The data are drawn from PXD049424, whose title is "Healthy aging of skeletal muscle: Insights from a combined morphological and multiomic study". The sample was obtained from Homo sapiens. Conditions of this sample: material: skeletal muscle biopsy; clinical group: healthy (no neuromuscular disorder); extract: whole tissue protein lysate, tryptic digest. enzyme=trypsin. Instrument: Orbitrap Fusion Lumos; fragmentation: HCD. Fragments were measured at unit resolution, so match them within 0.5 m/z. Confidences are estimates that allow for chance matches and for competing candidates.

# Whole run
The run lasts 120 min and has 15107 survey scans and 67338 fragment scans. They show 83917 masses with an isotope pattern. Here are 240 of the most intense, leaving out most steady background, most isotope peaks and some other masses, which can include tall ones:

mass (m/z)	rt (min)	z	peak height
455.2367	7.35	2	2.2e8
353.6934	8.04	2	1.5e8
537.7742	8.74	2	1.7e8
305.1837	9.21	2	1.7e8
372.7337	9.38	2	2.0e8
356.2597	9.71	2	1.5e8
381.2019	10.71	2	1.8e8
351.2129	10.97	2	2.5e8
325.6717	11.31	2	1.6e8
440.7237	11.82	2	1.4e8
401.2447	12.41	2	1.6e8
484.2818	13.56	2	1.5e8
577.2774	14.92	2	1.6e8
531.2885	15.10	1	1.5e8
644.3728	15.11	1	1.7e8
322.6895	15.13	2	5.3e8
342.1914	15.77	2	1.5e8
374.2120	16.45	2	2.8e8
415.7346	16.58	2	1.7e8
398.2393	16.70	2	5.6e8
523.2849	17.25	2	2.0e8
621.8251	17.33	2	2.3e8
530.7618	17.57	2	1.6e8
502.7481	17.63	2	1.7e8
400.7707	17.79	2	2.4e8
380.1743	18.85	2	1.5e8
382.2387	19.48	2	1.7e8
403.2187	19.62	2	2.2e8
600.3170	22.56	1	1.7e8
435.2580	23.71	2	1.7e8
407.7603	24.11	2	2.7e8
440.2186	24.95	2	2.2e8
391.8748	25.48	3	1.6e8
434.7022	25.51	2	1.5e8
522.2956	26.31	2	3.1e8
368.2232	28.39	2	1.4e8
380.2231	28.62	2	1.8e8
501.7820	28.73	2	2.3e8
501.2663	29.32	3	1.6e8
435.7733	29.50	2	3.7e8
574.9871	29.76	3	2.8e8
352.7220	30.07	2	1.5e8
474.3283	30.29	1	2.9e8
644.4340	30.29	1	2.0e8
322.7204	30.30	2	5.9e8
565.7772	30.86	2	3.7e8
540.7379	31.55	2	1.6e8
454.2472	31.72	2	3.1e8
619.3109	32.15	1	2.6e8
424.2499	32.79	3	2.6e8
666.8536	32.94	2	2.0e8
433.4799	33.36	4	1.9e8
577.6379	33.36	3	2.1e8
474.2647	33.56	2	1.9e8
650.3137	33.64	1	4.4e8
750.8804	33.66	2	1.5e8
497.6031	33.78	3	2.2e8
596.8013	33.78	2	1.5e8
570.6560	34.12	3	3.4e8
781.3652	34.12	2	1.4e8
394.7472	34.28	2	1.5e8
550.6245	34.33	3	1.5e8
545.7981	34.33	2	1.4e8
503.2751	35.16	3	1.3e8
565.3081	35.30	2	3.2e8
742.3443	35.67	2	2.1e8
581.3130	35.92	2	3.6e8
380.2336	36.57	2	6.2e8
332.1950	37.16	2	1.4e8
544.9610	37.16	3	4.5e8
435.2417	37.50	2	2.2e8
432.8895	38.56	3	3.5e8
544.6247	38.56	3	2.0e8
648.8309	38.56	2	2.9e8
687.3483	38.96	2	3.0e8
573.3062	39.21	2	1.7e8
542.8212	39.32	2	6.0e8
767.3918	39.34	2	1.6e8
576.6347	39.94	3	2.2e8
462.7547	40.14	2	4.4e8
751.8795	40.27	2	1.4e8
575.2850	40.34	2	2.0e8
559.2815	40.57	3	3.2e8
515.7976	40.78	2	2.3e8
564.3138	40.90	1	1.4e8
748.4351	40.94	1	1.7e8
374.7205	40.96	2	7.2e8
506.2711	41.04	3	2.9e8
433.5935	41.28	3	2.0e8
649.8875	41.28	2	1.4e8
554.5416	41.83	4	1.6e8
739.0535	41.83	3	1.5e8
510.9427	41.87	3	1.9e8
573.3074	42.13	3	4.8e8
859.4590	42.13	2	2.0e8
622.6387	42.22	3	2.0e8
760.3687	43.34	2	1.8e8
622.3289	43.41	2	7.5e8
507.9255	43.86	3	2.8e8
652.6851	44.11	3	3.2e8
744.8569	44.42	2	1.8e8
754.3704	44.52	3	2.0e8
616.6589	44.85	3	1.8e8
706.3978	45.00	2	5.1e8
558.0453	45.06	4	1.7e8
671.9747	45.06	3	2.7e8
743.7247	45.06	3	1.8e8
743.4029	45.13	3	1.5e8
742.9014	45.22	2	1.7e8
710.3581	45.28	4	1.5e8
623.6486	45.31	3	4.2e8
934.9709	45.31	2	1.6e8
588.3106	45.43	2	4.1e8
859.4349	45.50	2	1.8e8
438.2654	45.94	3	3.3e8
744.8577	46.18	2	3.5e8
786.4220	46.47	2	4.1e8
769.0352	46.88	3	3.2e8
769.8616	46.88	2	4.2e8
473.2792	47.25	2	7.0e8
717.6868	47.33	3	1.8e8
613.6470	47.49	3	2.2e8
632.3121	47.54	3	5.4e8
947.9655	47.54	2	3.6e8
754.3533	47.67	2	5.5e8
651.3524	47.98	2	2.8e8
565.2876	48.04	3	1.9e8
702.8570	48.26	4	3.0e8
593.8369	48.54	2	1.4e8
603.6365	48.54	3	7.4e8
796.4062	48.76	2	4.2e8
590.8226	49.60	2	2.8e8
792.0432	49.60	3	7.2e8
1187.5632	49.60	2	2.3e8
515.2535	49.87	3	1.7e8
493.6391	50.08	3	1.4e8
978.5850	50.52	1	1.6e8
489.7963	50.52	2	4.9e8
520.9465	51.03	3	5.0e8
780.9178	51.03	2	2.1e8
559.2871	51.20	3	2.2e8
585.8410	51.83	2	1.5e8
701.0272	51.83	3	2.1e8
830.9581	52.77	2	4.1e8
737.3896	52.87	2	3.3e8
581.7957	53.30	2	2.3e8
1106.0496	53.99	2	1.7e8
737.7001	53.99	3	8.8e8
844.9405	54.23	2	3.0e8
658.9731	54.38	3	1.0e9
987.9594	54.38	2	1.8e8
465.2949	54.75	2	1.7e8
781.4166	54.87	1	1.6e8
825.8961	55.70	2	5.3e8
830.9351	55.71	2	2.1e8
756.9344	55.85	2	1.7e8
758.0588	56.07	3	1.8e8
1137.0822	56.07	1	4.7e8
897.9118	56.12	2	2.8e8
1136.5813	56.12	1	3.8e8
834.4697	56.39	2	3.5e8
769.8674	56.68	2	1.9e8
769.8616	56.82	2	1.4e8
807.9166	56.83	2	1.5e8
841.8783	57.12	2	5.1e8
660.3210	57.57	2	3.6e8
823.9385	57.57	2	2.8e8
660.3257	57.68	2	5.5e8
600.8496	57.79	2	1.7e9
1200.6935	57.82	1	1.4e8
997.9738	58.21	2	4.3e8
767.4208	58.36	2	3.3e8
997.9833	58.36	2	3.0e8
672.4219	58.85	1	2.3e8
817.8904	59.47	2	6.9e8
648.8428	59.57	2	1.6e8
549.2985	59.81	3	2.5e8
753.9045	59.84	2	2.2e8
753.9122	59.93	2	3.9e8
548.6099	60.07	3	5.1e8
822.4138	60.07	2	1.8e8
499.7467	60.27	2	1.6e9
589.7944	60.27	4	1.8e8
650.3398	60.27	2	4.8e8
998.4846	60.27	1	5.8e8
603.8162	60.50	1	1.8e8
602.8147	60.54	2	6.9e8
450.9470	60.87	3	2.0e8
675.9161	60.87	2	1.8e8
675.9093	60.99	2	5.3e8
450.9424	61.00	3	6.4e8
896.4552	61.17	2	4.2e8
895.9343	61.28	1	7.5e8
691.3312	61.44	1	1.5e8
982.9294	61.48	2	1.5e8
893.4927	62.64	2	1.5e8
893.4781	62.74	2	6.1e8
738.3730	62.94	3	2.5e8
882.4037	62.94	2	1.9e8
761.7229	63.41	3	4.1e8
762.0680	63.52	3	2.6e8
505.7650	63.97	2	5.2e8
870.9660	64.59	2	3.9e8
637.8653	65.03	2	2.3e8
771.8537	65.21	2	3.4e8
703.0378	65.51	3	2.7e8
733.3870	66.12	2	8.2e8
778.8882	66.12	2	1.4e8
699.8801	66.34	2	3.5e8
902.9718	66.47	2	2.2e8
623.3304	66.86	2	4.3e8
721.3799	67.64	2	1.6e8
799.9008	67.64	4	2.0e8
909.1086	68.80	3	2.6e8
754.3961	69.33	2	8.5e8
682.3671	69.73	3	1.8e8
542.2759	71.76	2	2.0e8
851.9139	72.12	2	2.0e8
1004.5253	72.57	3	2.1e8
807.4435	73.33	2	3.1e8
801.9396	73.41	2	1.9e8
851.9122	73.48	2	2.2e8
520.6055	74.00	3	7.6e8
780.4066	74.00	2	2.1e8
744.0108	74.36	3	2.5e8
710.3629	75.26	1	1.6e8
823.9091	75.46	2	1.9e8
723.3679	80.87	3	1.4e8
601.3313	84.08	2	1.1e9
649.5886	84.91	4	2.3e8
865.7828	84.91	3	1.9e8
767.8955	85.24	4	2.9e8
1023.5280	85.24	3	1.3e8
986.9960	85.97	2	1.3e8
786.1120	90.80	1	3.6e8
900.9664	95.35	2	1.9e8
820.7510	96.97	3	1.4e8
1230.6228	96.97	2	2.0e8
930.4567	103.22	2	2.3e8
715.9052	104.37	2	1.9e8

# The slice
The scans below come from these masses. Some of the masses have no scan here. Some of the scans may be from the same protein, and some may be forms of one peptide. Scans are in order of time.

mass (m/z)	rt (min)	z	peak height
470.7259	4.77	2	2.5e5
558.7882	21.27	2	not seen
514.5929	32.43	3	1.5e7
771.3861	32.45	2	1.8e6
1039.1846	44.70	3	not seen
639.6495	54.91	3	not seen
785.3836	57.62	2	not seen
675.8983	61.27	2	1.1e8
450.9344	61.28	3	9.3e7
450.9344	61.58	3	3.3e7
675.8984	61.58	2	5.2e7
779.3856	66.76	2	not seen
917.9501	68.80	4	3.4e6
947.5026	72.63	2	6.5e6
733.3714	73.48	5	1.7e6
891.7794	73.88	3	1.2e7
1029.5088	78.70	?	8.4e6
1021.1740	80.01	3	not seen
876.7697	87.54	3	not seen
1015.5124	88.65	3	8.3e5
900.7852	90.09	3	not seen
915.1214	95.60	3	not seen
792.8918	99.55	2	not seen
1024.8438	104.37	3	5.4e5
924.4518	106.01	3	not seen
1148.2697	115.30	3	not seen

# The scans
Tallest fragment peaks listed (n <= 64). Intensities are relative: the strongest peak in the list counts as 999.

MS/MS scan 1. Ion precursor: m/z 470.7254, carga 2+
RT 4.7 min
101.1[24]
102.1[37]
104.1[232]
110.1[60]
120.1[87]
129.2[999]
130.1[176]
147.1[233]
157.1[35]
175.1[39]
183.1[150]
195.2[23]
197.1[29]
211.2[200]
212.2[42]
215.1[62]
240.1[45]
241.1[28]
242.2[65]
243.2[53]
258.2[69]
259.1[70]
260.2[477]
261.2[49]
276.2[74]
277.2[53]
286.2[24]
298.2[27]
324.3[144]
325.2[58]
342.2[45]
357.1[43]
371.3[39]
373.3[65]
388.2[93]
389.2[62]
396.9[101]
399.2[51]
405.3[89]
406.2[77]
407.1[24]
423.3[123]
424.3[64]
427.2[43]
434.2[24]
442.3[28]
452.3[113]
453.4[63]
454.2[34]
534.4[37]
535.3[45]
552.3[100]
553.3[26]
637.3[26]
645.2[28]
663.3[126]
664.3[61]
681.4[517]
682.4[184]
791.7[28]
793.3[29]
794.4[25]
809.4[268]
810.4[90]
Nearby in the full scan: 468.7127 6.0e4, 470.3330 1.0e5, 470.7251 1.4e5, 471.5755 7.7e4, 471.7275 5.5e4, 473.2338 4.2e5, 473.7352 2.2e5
Peptide matches:
#1 QMEEYLK | 80%
#2 MQEEYLK | 10%
Source protein: Dystrobrevin alpha (DTNA, Q9Y4J8), if the peptide is right
Annotated peaks for the leading candidate: a1 = 101.1, immonium M = 104.1, y1-H2O = 129.2, y1 = 147.1, y2 = 260.2, y3-H2O = 405.3, y3 = 423.3, y4-H2O = 534.4, y4-NH3 = 535.3, y4 = 552.3, y4 isotope = 553.3, y5-H2O or b5-H2O = 663.3, y5 = 681.4, y5 isotope = 682.4

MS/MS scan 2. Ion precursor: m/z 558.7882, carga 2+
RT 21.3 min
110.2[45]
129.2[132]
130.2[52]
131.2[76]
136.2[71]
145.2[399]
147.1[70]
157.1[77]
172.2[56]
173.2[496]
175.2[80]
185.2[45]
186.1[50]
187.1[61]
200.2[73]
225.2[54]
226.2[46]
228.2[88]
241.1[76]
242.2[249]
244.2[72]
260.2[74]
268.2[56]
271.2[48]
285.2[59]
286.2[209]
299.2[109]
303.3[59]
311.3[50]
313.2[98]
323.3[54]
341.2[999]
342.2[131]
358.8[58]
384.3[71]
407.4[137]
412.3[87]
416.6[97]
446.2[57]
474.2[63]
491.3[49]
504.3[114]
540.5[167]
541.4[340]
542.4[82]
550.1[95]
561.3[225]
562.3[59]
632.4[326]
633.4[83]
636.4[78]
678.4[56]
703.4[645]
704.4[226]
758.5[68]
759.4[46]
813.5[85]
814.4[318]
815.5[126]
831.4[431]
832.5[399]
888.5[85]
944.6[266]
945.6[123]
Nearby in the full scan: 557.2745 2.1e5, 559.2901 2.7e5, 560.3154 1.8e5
Peptide matches:
#1 TAIQAAGYPD[Dehydrated]K | 90%
Source protein: Beta-enolase (ENO3, P13929)
Annotated peaks: y1-H2O = 129.2, immonium Y = 136.2, a2 = 145.2, y1 = 147.1, b2 = 173.2, y2 = 244.2, b3-H2O = 268.2, b3 = 286.2, y3-H2O = 323.3, y3 = 341.2, y8-H2O++ = 407.4, y8++ = 416.6, y4 = 504.3, p-H2O++ = 550.1, y5 = 561.3, y5 isotope = 562.3, y6 = 632.4, y6 isotope = 633.4, y7 = 703.4, y7 isotope = 704.4, b8-H2O = 758.5, y8-H2O = 813.5, y8-NH3 = 814.4, y8-NH3 isotope = 815.5, y8 = 831.4, y9 = 944.6, y9 isotope = 945.6

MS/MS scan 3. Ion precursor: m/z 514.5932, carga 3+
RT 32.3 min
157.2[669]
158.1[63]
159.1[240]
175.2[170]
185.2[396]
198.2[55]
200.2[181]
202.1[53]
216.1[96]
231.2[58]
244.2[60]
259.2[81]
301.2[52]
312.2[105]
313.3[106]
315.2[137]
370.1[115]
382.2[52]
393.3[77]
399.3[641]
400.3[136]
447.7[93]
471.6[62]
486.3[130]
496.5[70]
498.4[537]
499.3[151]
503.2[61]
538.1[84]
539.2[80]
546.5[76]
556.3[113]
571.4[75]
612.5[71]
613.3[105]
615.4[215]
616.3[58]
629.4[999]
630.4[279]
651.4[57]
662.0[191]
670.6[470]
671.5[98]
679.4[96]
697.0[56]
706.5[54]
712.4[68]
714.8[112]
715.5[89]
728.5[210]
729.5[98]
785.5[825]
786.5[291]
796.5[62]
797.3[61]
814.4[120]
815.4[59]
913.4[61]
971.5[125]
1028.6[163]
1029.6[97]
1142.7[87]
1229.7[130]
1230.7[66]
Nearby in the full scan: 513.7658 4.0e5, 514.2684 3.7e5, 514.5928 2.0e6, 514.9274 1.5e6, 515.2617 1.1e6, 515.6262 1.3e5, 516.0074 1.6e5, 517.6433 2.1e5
Peptide matches:
#1 LAQSNGWGVMVSHR | 99%
Source protein: Beta-enolase (ENO3, P13929)
Annotated peaks: a2 or y1-H2O = 157.2, immonium W = 159.1, y1 = 175.2, b2 = 185.2, y3++ = 200.2, y2 = 312.2, b3 = 313.3, y5++ = 315.2, y7++ = 393.3, y3 = 399.3, y8++ or a5 = 486.3, y4 = 498.4, y4 isotope = 499.3, b6 = 571.4, y11++ = 615.4, y5 = 629.4, y5 isotope = 630.4, y12++ = 679.4, y13++ = 714.8, y6 = 728.5, y6 isotope = 729.5, y7 = 785.5, y7 isotope = 786.5, b8-H2O = 796.5, b8 = 814.4, b8 isotope = 815.4, b9 = 913.4, y8 = 971.5, y9 = 1028.6, y9 isotope = 1029.6, y10 = 1142.7, y11 = 1229.7

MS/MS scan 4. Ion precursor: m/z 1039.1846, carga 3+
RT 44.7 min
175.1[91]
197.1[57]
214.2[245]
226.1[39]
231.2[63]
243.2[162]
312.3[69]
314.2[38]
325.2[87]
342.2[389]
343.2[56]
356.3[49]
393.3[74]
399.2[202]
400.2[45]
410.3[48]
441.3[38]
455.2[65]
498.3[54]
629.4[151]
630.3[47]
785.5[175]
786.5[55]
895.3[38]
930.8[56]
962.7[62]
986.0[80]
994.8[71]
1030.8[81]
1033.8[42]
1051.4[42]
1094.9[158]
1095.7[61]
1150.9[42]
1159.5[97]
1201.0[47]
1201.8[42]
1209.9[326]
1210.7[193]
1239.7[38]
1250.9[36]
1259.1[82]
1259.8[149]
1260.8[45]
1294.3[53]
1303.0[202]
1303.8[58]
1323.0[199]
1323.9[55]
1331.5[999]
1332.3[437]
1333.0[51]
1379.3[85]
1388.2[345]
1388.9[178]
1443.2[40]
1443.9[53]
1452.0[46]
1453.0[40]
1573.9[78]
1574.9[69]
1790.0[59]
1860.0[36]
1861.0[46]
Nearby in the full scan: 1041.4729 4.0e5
Compared with scan 3, this peptide measures about 1573.77 Da heavier. The peaks in common include scan 3's y1, y2, y3, y4, y5, y7 and y7++.
Peptide matches:
#1 VNQIGSVTESIQACKLAQSNGW[Oxidation]GVMVSHR | 90%
#2 VNQIGSVTESIQACKLAQSNGWGVM[Oxidation]VSHR | 5%
Source protein: Beta-enolase (ENO3, P13929)
Annotated peaks for the leading candidate: y1 = 175.1, b2-NH3 = 197.1, b2 = 214.2, y2 = 312.3, a3 = 314.2, b3-NH3 = 325.2, b3 = 342.2, y7++ = 393.3, y3 = 399.2, y3 isotope = 400.2, b4 = 455.2, y4 = 498.3, y5 = 629.4, y5 isotope = 630.3, y7 = 785.5, y7 isotope = 786.5, y18++ = 994.8, y19++ = 1051.4, y20++ = 1094.9, y21++ = 1159.5, y22++ = 1209.9, b12-NH3 = 1239.7, y23++ = 1259.1, y24++ = 1303.0, y25++ = 1331.5, y26++ = 1388.2, y27++ = 1452.0, y17 = 1860.0, y17 isotope = 1861.0

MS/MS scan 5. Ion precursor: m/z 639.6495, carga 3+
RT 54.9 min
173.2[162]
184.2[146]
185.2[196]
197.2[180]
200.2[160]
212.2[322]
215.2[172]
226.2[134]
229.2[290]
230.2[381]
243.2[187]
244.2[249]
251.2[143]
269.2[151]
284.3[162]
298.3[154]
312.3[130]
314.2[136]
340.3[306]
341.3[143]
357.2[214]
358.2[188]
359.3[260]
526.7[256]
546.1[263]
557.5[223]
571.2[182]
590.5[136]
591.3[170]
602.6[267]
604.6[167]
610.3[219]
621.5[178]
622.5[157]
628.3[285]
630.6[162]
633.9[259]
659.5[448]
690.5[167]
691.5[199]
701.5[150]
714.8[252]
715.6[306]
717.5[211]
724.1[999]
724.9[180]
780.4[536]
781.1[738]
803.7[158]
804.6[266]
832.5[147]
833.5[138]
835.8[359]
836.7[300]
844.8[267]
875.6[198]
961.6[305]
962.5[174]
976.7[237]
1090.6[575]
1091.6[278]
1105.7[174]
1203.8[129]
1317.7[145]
Peptide matches:
#1 AGTQIENIEEDFRD[Dehydrated]GLK | 80%
Source protein: Alpha-actinin-1 (ACTN1, P12814), if the peptide is right
Annotated peaks: b3-H2O = 212.2, b3 = 230.2, y2-NH3 = 243.2, b4-H2O = 340.3, y6++ = 359.3, y9++ = 546.1, y10++ = 602.6, p-H2O+++ = 633.9, y11++ = 659.5, y6 = 717.5, y12++ = 724.1, y13++ = 780.4, y7 = 832.5, y14++ = 844.8, y8 = 961.6, y8 isotope = 962.5, y9 = 1090.6, y9 isotope = 1091.6, y10 = 1203.8, y11 = 1317.7

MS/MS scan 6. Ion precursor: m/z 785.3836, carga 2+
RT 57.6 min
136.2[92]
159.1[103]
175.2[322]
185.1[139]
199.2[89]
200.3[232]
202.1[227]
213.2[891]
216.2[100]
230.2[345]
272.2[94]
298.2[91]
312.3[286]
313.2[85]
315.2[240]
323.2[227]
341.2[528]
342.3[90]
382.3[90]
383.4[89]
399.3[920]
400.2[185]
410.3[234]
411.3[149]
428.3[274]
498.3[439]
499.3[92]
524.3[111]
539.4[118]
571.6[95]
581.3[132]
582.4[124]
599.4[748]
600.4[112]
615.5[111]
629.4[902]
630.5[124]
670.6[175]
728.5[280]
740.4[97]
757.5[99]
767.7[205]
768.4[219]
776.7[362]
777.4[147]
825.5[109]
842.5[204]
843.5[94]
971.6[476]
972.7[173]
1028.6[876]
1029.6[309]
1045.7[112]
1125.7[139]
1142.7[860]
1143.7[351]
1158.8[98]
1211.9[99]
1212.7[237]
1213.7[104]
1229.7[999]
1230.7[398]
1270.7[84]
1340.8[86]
Relative to scan 3, this peptide measures about 27.99 Da heavier. The peaks in common include scan 3's y4, y5, y6, y8, y9, y10, y11 and y11++. Shifted by that mass: that scan's b2 to 213.2, b3 to 341.2, b6 to 599.4, b8 to 842.5.
Peptide matches:
#1 [Formyl]-LAQSNGWGVMVSHR | 85%
Source protein: Beta-enolase (ENO3, P13929)
Annotated peaks: immonium W = 159.1, y1 = 175.2, a2 = 185.1, b2 = 213.2, y2 = 312.3, b3-H2O = 323.2, b3 = 341.2, y3-NH3 = 382.3, y3 = 399.3, y3 isotope = 400.2, b4-H2O = 410.3, b4 = 428.3, y4 = 498.3, y4 isotope = 499.3, b5-H2O = 524.3, b6-H2O = 581.3, b6 = 599.4, b6 isotope = 600.4, y11++ = 615.5, y5 = 629.4, y5 isotope = 630.5, y6 = 728.5, a7 = 757.5, b7-NH3 or y7-NH3 = 768.4, p-H2O++ = 776.7, b8-NH3 = 825.5, b8 = 842.5, b8 isotope = 843.5, y8 = 971.6, y8 isotope = 972.7, y9 = 1028.6, y9 isotope = 1029.6, y10-NH3 = 1125.7, y10 = 1142.7, y10 isotope = 1143.7, y11-NH3 = 1212.7, y11-NH3 isotope = 1213.7, y11 = 1229.7, y11 isotope = 1230.7, y12-NH3 = 1340.8

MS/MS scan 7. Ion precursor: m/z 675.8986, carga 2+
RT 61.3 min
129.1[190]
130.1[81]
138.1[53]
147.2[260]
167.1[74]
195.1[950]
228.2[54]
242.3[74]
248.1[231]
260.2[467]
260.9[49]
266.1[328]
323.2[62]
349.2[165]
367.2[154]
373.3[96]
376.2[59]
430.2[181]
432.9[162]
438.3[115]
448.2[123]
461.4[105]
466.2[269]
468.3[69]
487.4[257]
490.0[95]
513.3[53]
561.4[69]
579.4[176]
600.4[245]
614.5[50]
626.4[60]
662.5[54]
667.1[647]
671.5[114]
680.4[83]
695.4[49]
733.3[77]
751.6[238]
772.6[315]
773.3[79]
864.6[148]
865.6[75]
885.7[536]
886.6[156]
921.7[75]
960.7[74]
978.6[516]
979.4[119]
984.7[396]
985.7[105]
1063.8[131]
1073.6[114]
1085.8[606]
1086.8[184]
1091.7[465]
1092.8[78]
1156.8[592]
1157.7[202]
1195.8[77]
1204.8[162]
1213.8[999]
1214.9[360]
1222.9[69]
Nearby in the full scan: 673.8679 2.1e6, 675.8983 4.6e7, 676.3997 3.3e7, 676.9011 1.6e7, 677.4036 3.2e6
Peptide matches:
#1 HGKLQ[Deamidated]DAINILK | 85%
Source protein: Leucine-rich PPR motif-containing protein, mitochondrial (LRPPRC, P42704)
Annotated peaks: y1-H2O = 129.1, y1 = 147.2, a2 = 167.1, b2 = 195.1, y2-H2O = 242.3, y2 = 260.2, b3 = 323.2, y3 = 373.3, b8++ = 432.9, y4 = 487.4, b9++ = 490.0, y5 = 600.4, b6-H2O = 662.5, p-H2O++ = 667.1, y6 = 671.5, b6 = 680.4, b7-H2O = 733.3, b7 = 751.6, b8 = 864.6, b8 isotope = 865.6, b9-H2O = 960.7, b9 = 978.6, b9 isotope = 979.4, b10-H2O = 1073.6, b10 = 1091.7, b10 isotope = 1092.8, y10 = 1156.8, y10 isotope = 1157.7, y11-H2O = 1195.8, b11 = 1204.8, y11 = 1213.8, y11 isotope = 1214.9

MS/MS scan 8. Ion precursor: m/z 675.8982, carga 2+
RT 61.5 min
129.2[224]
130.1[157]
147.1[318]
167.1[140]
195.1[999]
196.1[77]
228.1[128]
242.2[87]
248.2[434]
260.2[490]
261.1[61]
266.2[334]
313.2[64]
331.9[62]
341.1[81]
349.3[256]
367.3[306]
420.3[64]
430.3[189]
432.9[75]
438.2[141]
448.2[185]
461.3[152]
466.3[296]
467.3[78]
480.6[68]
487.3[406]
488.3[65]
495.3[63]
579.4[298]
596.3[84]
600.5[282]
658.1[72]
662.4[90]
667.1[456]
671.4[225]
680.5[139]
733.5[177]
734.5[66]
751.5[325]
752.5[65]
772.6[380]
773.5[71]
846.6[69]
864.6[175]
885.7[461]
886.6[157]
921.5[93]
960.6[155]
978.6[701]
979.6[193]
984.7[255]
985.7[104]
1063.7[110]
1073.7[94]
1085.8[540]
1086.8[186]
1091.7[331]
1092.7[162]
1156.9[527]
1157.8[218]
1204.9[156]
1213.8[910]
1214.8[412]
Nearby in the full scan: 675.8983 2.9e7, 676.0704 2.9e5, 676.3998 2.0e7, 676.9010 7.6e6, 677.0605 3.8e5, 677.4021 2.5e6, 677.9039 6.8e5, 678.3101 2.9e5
The same precursor as scan 7 and at about the same time. The peaks in common include scan 7's b11, y1, y2, y4, y5, y6, y10 and y11.
Peptide matches:
#1 HGKLQ[Deamidated]DAINILK | 85%
Source protein: Leucine-rich PPR motif-containing protein, mitochondrial (LRPPRC, P42704)
Annotated peaks: y1-H2O = 129.2, y1 = 147.1, a2 = 167.1, b2 = 195.1, y2-H2O = 242.2, y2 = 260.2, b8++ = 432.9, y4 = 487.3, y4 isotope = 488.3, y5 = 600.5, b6-H2O = 662.4, p-H2O++ = 667.1, y6 = 671.4, b6 = 680.5, b7-H2O = 733.5, b7 = 751.5, b7 isotope = 752.5, b8-H2O = 846.6, b8 = 864.6, b9-H2O = 960.6, b9 = 978.6, b9 isotope = 979.6, a10 = 1063.7, b10-H2O = 1073.7, b10 = 1091.7, b10 isotope = 1092.7, y10 = 1156.9, y10 isotope = 1157.8, b11 = 1204.9, y11 = 1213.8, y11 isotope = 1214.8

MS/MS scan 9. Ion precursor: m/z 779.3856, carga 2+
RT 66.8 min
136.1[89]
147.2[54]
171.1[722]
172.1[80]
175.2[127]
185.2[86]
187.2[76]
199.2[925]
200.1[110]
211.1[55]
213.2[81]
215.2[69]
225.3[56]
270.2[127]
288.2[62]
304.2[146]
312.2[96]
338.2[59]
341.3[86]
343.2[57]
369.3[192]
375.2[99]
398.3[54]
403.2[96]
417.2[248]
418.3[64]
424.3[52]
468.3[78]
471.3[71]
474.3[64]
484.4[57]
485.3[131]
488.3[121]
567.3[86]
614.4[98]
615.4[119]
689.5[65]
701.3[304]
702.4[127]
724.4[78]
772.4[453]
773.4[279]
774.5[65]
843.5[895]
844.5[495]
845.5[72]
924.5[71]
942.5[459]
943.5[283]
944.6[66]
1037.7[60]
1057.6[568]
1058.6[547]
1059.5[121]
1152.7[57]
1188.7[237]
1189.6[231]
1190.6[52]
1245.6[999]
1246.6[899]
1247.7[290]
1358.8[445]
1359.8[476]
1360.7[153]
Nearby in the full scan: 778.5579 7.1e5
Peptide matches:
#1 VVIGMDVAASEFYR isolated at M+1 | 75%
Source protein: Beta-enolase (ENO3, P13929), if the peptide is right
Annotated peaks: immonium Y = 136.1, a2 = 171.1, y1 = 175.2, b2 = 199.2, b3 = 312.2, y2 = 338.2, a4 = 341.3, b4 = 369.3, y3-NH3 = 468.3, y3 = 485.3, y4 = 614.4, b6 = 615.4, y5 = 701.3, y5 isotope = 702.4, y6 = 772.4, y6 isotope = 773.4, y7 = 843.5, y7 isotope = 844.5, y8-H2O = 924.5, y8 = 942.5, y9 = 1057.6, y10 = 1188.7, y11 = 1245.6, y11 isotope = 1246.6, y12 = 1358.8, y12 isotope = 1359.8

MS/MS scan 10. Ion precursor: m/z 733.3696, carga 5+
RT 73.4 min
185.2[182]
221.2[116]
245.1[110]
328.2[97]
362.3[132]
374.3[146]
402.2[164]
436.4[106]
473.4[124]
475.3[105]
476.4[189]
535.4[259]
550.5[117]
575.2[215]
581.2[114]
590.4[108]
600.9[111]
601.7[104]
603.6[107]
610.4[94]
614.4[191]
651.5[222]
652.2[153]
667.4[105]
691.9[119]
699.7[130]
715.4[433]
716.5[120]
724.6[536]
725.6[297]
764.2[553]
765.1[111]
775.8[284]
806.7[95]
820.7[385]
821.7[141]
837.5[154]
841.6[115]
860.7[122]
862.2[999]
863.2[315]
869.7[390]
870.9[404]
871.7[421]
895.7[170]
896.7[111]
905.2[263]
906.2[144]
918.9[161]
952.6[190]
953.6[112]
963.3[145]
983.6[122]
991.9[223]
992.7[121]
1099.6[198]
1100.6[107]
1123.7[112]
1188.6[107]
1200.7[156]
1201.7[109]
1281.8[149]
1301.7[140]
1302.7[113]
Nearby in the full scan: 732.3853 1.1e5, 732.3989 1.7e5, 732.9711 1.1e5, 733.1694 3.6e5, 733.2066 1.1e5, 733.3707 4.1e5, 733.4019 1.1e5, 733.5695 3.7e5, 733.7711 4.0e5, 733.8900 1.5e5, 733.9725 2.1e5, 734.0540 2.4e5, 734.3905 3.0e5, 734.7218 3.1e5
Peptide matches:
#1 LGQHVPTLHPTSEELTIAGMTFTTFDLGGHVQAR isolated at M+1 | 40%
Source protein: Small COPII coat GTPase SAR1B (SAR1B, Q9Y6B6), if the peptide is right
Annotated peaks: y3 = 374.3, b4 = 436.4, y4 = 473.4, b5 = 535.4, y10++ = 550.5, y11++ = 600.9, y5 = 610.4, b6-H2O = 614.4, y12++ = 651.5, y6 = 667.4, b13++ = 699.7, b7-H2O = 715.4, y7 = 724.6, y7 isotope = 725.6, b14++ = 764.2, b15++ = 820.7, y8 = 837.5, y16++ = 869.7, b16++ = 870.9, y17++ = 905.2, y9 = 952.6, y9 isotope = 953.6, b18++ = 963.3, b9 = 983.6, b19++ = 991.9, y10 = 1099.6, y10 isotope = 1100.6, y11 = 1200.7, y11 isotope = 1201.7, y12 = 1301.7, y12 isotope = 1302.7

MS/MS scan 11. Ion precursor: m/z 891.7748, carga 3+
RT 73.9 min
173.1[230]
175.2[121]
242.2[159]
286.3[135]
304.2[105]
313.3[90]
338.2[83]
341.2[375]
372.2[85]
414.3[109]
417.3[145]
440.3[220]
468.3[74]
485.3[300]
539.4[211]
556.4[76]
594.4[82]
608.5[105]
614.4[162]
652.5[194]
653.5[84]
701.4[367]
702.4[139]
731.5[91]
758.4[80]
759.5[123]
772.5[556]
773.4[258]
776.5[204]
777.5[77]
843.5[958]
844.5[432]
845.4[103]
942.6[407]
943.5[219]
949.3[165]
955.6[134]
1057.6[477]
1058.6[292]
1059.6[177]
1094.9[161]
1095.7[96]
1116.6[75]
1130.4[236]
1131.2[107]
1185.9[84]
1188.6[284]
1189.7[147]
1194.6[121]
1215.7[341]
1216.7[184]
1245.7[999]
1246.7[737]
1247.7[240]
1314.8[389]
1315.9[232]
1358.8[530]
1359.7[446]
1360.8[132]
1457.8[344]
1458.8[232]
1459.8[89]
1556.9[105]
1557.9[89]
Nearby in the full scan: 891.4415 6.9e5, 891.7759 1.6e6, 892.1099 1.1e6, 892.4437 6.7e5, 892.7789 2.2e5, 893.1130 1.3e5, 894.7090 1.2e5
Peptide matches: no confident match

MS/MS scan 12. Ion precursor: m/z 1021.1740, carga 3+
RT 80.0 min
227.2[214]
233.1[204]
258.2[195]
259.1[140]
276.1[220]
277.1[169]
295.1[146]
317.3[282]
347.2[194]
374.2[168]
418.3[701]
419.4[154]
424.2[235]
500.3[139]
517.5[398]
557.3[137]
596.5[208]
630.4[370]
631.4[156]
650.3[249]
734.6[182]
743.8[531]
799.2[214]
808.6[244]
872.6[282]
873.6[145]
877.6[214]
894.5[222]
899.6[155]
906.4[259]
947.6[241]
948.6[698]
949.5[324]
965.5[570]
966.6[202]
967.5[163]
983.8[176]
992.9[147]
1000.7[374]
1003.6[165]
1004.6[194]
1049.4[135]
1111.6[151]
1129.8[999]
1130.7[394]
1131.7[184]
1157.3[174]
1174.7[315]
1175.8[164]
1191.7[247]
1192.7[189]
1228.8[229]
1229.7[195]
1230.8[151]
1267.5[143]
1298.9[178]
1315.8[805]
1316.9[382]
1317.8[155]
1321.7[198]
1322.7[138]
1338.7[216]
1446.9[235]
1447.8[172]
Peptide matches:
#1 QFAPIHAEAPEFM[Oxidation]EMSVEQEILVTGIK isolated at M+1 | 90%
Source protein: ATP synthase F(1) complex subunit beta, mitochondrial (ATP5F1B, P06576)
Annotated peaks: b2-H2O = 258.2, b2 = 276.1, y3 = 317.3, b3 = 347.2, y4 = 418.3, y4 isotope = 419.4, y5 = 517.5, b5 = 557.3, b11++ = 596.5, y6 = 630.4, y6 isotope = 631.4, b13-H2O++ = 734.6, b13++ or y7 = 743.8, y8 = 872.6, b8-NH3 = 877.6, b8 = 894.5, b9-H2O = 947.6, b9-NH3 = 948.6, b9-NH3 isotope = 949.5, b9 = 965.5, y9 = 1000.7, y10 = 1129.8, y10 isotope = 1130.7, b11 = 1191.7, b11 isotope = 1192.7, y11 = 1228.8, y11 isotope = 1229.7, y12 = 1315.8, y12 isotope = 1316.9, b12-NH3 = 1321.7, b12-NH3 isotope = 1322.7, b12 = 1338.7, y13 = 1446.9, y13 isotope = 1447.8

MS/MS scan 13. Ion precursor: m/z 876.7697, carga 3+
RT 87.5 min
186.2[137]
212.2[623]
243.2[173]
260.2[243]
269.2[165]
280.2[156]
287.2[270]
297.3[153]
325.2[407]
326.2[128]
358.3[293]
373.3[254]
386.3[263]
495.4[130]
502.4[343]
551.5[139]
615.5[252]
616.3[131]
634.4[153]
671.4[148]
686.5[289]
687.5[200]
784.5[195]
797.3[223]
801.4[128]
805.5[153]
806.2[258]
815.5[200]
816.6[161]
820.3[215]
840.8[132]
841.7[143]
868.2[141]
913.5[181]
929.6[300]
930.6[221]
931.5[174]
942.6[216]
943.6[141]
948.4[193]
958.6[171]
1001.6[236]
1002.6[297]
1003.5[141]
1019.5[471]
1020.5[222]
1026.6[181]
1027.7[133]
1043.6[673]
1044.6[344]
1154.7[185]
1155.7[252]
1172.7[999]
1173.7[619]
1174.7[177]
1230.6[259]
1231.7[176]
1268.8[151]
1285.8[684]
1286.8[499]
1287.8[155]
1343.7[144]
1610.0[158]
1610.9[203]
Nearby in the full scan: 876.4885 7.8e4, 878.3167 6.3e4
Peptide matches:
#1 ATNVGDEGGFAPNILENNEALELLK | 90%
Source protein: Beta-enolase (ENO3, P13929)
Annotated peaks: y2-NH3 = 243.2, y2 = 260.2, b3-H2O = 269.2, b3 = 287.2, a4 = 358.3, y3 = 373.3, b4 = 386.3, y4 = 502.4, y5 = 615.5, y5 isotope = 616.3, y6 = 686.5, b16-H2O++ or b9-NH3 = 784.5, b9 = 801.4, y14++ = 805.5, y7 = 815.5, y8 = 929.6, y8 isotope = 930.6, b10 = 948.4, b11-H2O = 1001.6, b11-NH3 = 1002.6, b11-NH3 isotope = 1003.5, b11 = 1019.5, b11 isotope = 1020.5, y9-NH3 = 1026.6, y9-NH3 isotope = 1027.7, y9 = 1043.6, y9 isotope = 1044.6, y10-H2O = 1154.7, y10-NH3 = 1155.7, y10 = 1172.7, y10 isotope = 1173.7, b13 = 1230.6, b13 isotope = 1231.7, y11-NH3 = 1268.8, y11 = 1285.8, y11 isotope = 1286.8, b14 = 1343.7, y14 = 1610.0

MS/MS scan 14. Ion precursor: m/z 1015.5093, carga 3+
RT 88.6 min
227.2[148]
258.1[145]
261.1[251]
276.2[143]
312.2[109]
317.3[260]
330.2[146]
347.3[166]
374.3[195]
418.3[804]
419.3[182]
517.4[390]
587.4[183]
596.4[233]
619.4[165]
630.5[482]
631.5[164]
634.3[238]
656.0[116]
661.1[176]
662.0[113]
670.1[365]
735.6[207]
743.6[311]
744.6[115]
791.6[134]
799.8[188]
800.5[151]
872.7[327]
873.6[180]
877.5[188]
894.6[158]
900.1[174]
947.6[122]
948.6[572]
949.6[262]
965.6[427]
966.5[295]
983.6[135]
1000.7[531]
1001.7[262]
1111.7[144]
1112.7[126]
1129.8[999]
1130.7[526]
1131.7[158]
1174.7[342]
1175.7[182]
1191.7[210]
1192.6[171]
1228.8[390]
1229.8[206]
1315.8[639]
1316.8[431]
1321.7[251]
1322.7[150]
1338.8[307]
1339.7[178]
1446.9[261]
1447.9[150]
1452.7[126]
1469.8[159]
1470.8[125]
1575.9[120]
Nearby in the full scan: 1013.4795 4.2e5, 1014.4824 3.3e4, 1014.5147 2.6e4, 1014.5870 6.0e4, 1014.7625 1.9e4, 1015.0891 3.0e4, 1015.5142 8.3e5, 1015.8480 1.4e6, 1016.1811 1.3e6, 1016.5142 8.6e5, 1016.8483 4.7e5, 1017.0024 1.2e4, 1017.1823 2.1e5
Peptide matches:
#1 QFAPIHAEAPEFMEMSVEQEILVTGIK | 99%
Source protein: ATP synthase F(1) complex subunit beta, mitochondrial (ATP5F1B, P06576)
Annotated peaks: b2 = 276.2, y3 = 317.3, b3-NH3 = 330.2, b3 = 347.3, y4 = 418.3, y4 isotope = 419.3, y5 = 517.4, b11++ = 596.4, y6 = 630.5, y6 isotope = 631.5, b12++ = 670.1, b13++ = 735.6, y7 = 743.6, y7 isotope = 744.6, b14++ = 799.8, y8 = 872.7, y8 isotope = 873.6, b8-NH3 = 877.5, b8 = 894.6, b9-H2O = 947.6, b9-NH3 = 948.6, b9-NH3 isotope = 949.6, b9 = 965.6, b9 isotope = 966.5, y9 = 1000.7, y9 isotope = 1001.7, y10-H2O = 1111.7, y10 = 1129.8, y10 isotope = 1130.7, b11-NH3 = 1174.7, b11-NH3 isotope = 1175.7, b11 = 1191.7, b11 isotope = 1192.6, y11 = 1228.8, y11 isotope = 1229.8, y12 = 1315.8, y12 isotope = 1316.8, b12-NH3 = 1321.7, b12-NH3 isotope = 1322.7, b12 = 1338.8, b12 isotope = 1339.7, y13 = 1446.9, y13 isotope = 1447.9, b13-NH3 = 1452.7, b13 = 1469.8, b13 isotope = 1470.8, y14 = 1575.9

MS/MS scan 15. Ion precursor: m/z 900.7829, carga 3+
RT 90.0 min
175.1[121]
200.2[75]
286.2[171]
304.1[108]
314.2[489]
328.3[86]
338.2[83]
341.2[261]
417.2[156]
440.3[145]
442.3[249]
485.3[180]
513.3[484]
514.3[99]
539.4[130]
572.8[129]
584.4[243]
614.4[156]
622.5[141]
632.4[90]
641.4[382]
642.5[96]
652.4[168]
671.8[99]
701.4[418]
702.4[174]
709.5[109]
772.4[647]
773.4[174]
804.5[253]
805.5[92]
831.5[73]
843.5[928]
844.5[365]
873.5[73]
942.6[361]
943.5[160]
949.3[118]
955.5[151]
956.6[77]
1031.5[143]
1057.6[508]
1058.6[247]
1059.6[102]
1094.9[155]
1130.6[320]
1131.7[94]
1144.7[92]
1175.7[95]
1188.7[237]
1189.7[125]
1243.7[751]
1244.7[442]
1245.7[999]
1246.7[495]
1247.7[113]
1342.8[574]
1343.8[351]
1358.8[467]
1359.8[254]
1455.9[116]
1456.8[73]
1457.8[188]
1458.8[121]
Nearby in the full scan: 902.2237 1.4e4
Peptide matches:
#1 [Formyl]-TAIQAAGYPDKVVIGMDVAASEFYR | 75%
#2 T[Formyl]AIQAAGYPDKVVIGMDVAASEFYR | 5%
Source protein: Beta-enolase (ENO3, P13929), if the peptide is right
Annotated peaks for the leading candidate: y1 = 175.1, a3 = 286.2, b3 = 314.2, y2 = 338.2, b4 = 442.3, y3 = 485.3, b5 = 513.3, b5 isotope = 514.3, b11++ = 572.8, b6 = 584.4, y4 = 614.4, b12++ = 622.5, b7 = 641.4, b7 isotope = 642.5, y5 = 701.4, y5 isotope = 702.4, y6 = 772.4, y6 isotope = 773.4, b8 = 804.5, b8 isotope = 805.5, y7 = 843.5, y7 isotope = 844.5, a9 = 873.5, y8 = 942.6, y8 isotope = 943.5, y17++ = 949.3, y9 = 1057.6, y9 isotope = 1058.6, y20++ = 1094.9, b11 = 1144.7, y10 = 1188.7, y10 isotope = 1189.7, b12 = 1243.7, b12 isotope = 1244.7, y11 = 1245.7, y11 isotope = 1246.7, b13 = 1342.8, b13 isotope = 1343.8, y12 = 1358.8, y12 isotope = 1359.8, b14 = 1455.9, b14 isotope = 1456.8, y13 = 1457.8, y13 isotope = 1458.8

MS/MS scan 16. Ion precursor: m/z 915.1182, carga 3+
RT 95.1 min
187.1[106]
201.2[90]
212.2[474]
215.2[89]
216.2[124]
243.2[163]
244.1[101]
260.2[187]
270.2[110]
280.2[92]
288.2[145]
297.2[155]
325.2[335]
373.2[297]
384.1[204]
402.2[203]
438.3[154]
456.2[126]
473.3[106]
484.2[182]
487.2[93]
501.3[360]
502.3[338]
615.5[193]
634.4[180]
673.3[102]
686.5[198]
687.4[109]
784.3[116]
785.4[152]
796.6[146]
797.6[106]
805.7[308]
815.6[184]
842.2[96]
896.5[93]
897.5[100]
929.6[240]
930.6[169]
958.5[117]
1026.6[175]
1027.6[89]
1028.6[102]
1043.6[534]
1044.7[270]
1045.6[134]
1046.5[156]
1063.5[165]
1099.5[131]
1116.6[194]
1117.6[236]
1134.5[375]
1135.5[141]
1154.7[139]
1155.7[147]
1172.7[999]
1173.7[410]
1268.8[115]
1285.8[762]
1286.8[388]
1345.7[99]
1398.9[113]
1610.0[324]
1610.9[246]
Against scan 13, this peptide measures about 115.05 Da heavier. The peaks in common include that scan's y6, y7, y8, y9, y10, y11, y14 and y14++. Moved by the same mass: scan 13's b3 to 402.2 (b4 here), b4 to 501.3 (b5 here), b10 to 1063.5 (b11 here), b11 to 1134.5 (b12 here), b13 to 1345.7 (b14 here).
Peptide matches:
#1 DATNVGDEGGFAPNILENNEALELLK | 99%
Source protein: Beta-enolase (ENO3, P13929)
Annotated peaks: b2 = 187.1, y2-NH3 = 243.2, y2 or a3 = 260.2, b3-H2O = 270.2, b3 = 288.2, y3 = 373.2, b4 = 402.2, a5 = 473.3, b5-NH3 = 484.2, b5 = 501.3, y4 = 502.3, y5 = 615.5, b7 or b14++ = 673.3, y6 = 686.5, y6 isotope = 687.4, b8-H2O = 784.3, b8-NH3 = 785.4, y14-H2O++ = 796.6, y14++ = 805.7, y7 = 815.6, b17-H2O++ = 842.2, y8 = 929.6, y8 isotope = 930.6, y9-NH3 = 1026.6, y9-NH3 isotope = 1027.6, y9 = 1043.6, y9 isotope = 1044.7, b11-NH3 = 1046.5, b11 = 1063.5, b12-H2O = 1116.6, b12-NH3 = 1117.6, b12 = 1134.5, b12 isotope = 1135.5, y10-H2O = 1154.7, y10-NH3 = 1155.7, y10 = 1172.7, y10 isotope = 1173.7, y11-NH3 = 1268.8, y11 = 1285.8, y11 isotope = 1286.8, b14 = 1345.7, y12 = 1398.9, y14 = 1610.0, y14 isotope = 1610.9

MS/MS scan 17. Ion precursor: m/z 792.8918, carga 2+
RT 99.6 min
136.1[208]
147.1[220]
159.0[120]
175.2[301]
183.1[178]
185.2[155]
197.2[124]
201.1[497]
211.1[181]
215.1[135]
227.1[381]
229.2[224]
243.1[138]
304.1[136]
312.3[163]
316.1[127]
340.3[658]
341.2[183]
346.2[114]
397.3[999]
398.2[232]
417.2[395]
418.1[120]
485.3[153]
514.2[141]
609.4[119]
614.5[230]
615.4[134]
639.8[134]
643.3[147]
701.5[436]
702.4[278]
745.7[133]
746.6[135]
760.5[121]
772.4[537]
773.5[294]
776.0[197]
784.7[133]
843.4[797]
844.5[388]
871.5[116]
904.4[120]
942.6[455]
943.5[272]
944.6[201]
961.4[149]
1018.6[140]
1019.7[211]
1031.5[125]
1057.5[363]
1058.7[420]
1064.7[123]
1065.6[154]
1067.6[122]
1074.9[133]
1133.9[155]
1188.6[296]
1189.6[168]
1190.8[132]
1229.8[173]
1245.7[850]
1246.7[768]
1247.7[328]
Peptide matches:
#1 [Formyl]-VVIGMDVAASEFYR | 90%
Source protein: Beta-enolase (ENO3, P13929)
Annotated peaks: immonium Y = 136.1, y1 = 175.2, b2 = 227.1, a3 = 312.3, b3 = 340.3, b4 = 397.3, b4 isotope = 398.2, y3 = 485.3, y4 or y11-H2O++ = 614.5, b6 = 643.3, y5 = 701.5, y6 = 772.4, y6 isotope = 773.5, y7 = 843.4, y7 isotope = 844.5, y8 = 942.6, y8 isotope = 943.5, y9 = 1057.5, y10 = 1188.6, y10 isotope = 1189.6, y11 = 1245.7, y11 isotope = 1246.7

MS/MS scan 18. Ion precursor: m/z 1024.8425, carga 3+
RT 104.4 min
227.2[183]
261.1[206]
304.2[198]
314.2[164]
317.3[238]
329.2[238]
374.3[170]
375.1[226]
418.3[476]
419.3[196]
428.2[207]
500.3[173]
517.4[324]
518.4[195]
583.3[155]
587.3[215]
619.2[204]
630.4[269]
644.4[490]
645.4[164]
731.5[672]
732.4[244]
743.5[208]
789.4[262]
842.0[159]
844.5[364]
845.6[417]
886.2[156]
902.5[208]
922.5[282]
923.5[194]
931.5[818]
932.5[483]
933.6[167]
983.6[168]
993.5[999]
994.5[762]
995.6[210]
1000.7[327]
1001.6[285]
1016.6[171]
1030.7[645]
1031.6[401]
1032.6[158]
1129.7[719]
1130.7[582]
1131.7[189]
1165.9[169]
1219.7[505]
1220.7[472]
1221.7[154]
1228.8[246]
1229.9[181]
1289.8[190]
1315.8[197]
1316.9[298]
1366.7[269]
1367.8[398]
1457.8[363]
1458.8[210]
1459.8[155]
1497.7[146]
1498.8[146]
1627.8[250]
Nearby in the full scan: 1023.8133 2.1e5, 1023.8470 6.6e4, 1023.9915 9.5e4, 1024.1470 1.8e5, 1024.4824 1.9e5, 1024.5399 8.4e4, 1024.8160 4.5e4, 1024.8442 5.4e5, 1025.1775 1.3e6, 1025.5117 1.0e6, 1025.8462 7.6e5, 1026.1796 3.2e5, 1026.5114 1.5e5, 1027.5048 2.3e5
Compared with scan 14, this peptide measures about 28.00 Da heavier. Recurring here: scan 14's y4, y5, y6, y7, y9, y10, y11 and y12. Shifted by that mass: scan 14's b2 to 304.2, b3 to 375.1, b8 to 922.5, b9 to 993.5, b11 to 1219.7.
Peptide matches:
#1 [Formyl]-QFAPIHAEAPEFMEMSVEQEILVTGIK | 85%
Source protein: ATP synthase F(1) complex subunit beta, mitochondrial (ATP5F1B, P06576)
Annotated peaks: b2 = 304.2, y3 = 317.3, b3 = 375.1, y4 = 418.3, y5 = 517.4, y6 = 630.4, y7 = 743.5, b8 = 922.5, b8 isotope = 923.5, y9-NH3 or y17-NH3++ = 983.6, b9 = 993.5, b9 isotope = 994.5, y9 = 1000.7, y10 = 1129.7, y10 isotope = 1130.7, b20++ = 1165.9, b11 = 1219.7, b11 isotope = 1220.7, y11 = 1228.8, y11 isotope = 1229.9, y12 = 1315.8, b12 = 1366.7, b13 = 1497.7, b13 isotope = 1498.8

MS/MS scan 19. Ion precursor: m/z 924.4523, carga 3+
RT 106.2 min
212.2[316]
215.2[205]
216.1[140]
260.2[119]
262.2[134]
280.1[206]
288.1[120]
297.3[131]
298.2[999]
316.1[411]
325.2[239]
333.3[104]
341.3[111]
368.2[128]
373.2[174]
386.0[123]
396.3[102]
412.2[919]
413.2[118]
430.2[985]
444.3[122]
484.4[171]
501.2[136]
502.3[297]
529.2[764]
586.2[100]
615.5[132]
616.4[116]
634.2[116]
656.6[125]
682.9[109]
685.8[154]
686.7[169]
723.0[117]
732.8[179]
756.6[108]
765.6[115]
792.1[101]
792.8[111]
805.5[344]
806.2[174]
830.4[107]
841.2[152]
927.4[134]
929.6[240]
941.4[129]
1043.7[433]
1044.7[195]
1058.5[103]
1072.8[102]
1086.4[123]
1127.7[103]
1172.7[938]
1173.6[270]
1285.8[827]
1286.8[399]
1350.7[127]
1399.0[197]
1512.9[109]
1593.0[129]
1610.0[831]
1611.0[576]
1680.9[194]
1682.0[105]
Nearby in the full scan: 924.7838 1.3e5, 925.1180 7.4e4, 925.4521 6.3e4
Compared with scan 16, the neutral mass is about 28.00 Da heavier. The peaks in common include scan 16's y6, y8, y9, y10, y11, y12, y14 and y14++. Shifted by that mass: scan 16's b2 to 215.2, b3 to 316.1, b4 to 430.2, b5 to 529.2.
Peptide matches:
#1 [Formyl]-DATNVGDEGGFAPNILENNEALELLK | 90%
Source protein: Beta-enolase (ENO3, P13929)
Annotated peaks: b2 = 215.2, y2 = 260.2, a3 = 288.1, b3-H2O = 298.2, b3 = 316.1, y3 = 373.2, b4-H2O = 412.2, b4-H2O isotope = 413.2, b4 = 430.2, y4-H2O = 484.4, a5 = 501.2, y4 = 502.3, b5 = 529.2, b6 = 586.2, y5 = 615.5, y6 = 686.7, y14++ = 805.5, b8 = 830.4, y15++ = 841.2, b10-NH3 = 927.4, y8 = 929.6, y9 = 1043.7, y9 isotope = 1044.7, y10 = 1172.7, y10 isotope = 1173.6, y11 = 1285.8, y11 isotope = 1286.8, y12 = 1399.0, y13 = 1512.9, y14 = 1610.0, y14 isotope = 1611.0, y15 = 1680.9, y15 isotope = 1682.0

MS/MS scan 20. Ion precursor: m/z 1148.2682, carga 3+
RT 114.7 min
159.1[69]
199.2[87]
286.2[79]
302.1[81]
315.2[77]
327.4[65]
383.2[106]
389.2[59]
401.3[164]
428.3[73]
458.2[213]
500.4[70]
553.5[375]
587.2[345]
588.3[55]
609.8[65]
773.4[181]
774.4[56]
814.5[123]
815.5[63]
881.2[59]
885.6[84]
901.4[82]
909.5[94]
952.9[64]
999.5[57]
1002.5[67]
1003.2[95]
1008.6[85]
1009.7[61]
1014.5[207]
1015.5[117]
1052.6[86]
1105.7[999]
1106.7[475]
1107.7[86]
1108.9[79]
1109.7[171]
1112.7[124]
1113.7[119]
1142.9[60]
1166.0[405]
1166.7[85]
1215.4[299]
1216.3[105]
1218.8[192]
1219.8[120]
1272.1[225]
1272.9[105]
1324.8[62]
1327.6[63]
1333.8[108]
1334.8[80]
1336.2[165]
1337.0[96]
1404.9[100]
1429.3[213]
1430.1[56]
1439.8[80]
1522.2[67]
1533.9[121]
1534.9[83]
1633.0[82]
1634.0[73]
Peptide matches: none found

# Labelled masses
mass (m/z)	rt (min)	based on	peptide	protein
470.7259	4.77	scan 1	QMEEYLK (uncertain)	DTNA, if the peptide is right
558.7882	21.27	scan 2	TAIQAAGYPD[Dehydrated]K	ENO3
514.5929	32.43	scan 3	LAQSNGWGVMVSHR	ENO3
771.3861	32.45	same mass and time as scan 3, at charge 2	LAQSNGWGVMVSHR	ENO3
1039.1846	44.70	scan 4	VNQIGSVTESIQACKLAQSNGW[Oxidation]GVMVSHR (site uncertain)	ENO3
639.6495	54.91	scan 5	AGTQIENIEEDFRD[Dehydrated]GLK (uncertain)	ACTN1, if the peptide is right
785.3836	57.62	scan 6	[Formyl]-LAQSNGWGVMVSHR	ENO3
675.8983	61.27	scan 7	HGKLQ[Deamidated]DAINILK	LRPPRC
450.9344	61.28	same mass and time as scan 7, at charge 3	HGKLQ[Deamidated]DAINILK	LRPPRC
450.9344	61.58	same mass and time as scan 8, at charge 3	HGKLQ[Deamidated]DAINILK	LRPPRC
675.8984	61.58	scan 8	HGKLQ[Deamidated]DAINILK	LRPPRC
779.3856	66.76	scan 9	VVIGMDVAASEFYR isolated at M+1 (uncertain)	ENO3, if the peptide is right
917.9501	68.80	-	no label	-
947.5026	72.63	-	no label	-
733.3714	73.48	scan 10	LGQHVPTLHPTSEELTIAGMTFTTFDLGGHVQAR isolated at M+1 (only a guess)	SAR1B, if the peptide is right
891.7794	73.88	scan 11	no label	-
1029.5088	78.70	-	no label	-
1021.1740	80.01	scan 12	QFAPIHAEAPEFM[Oxidation]EMSVEQEILVTGIK isolated at M+1	ATP5F1B
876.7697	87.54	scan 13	ATNVGDEGGFAPNILENNEALELLK	ENO3
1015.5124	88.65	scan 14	QFAPIHAEAPEFMEMSVEQEILVTGIK	ATP5F1B
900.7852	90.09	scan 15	[Formyl]-TAIQAAGYPDKVVIGMDVAASEFYR (uncertain)	ENO3, if the peptide is right
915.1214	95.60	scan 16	DATNVGDEGGFAPNILENNEALELLK	ENO3
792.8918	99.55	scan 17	[Formyl]-VVIGMDVAASEFYR	ENO3
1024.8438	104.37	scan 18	[Formyl]-QFAPIHAEAPEFMEMSVEQEILVTGIK	ATP5F1B
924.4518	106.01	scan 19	[Formyl]-DATNVGDEGGFAPNILENNEALELLK	ENO3
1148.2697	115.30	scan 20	no label	-

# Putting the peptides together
- Scans 2, 3, 4, 6, 13, 16, 17 and 19: 6 peptides of Beta-enolase (ENO3, P13929). These scans cover residues 203-253 and 344-372 of its 434 residues. Scans 9 and 15 may belong here too.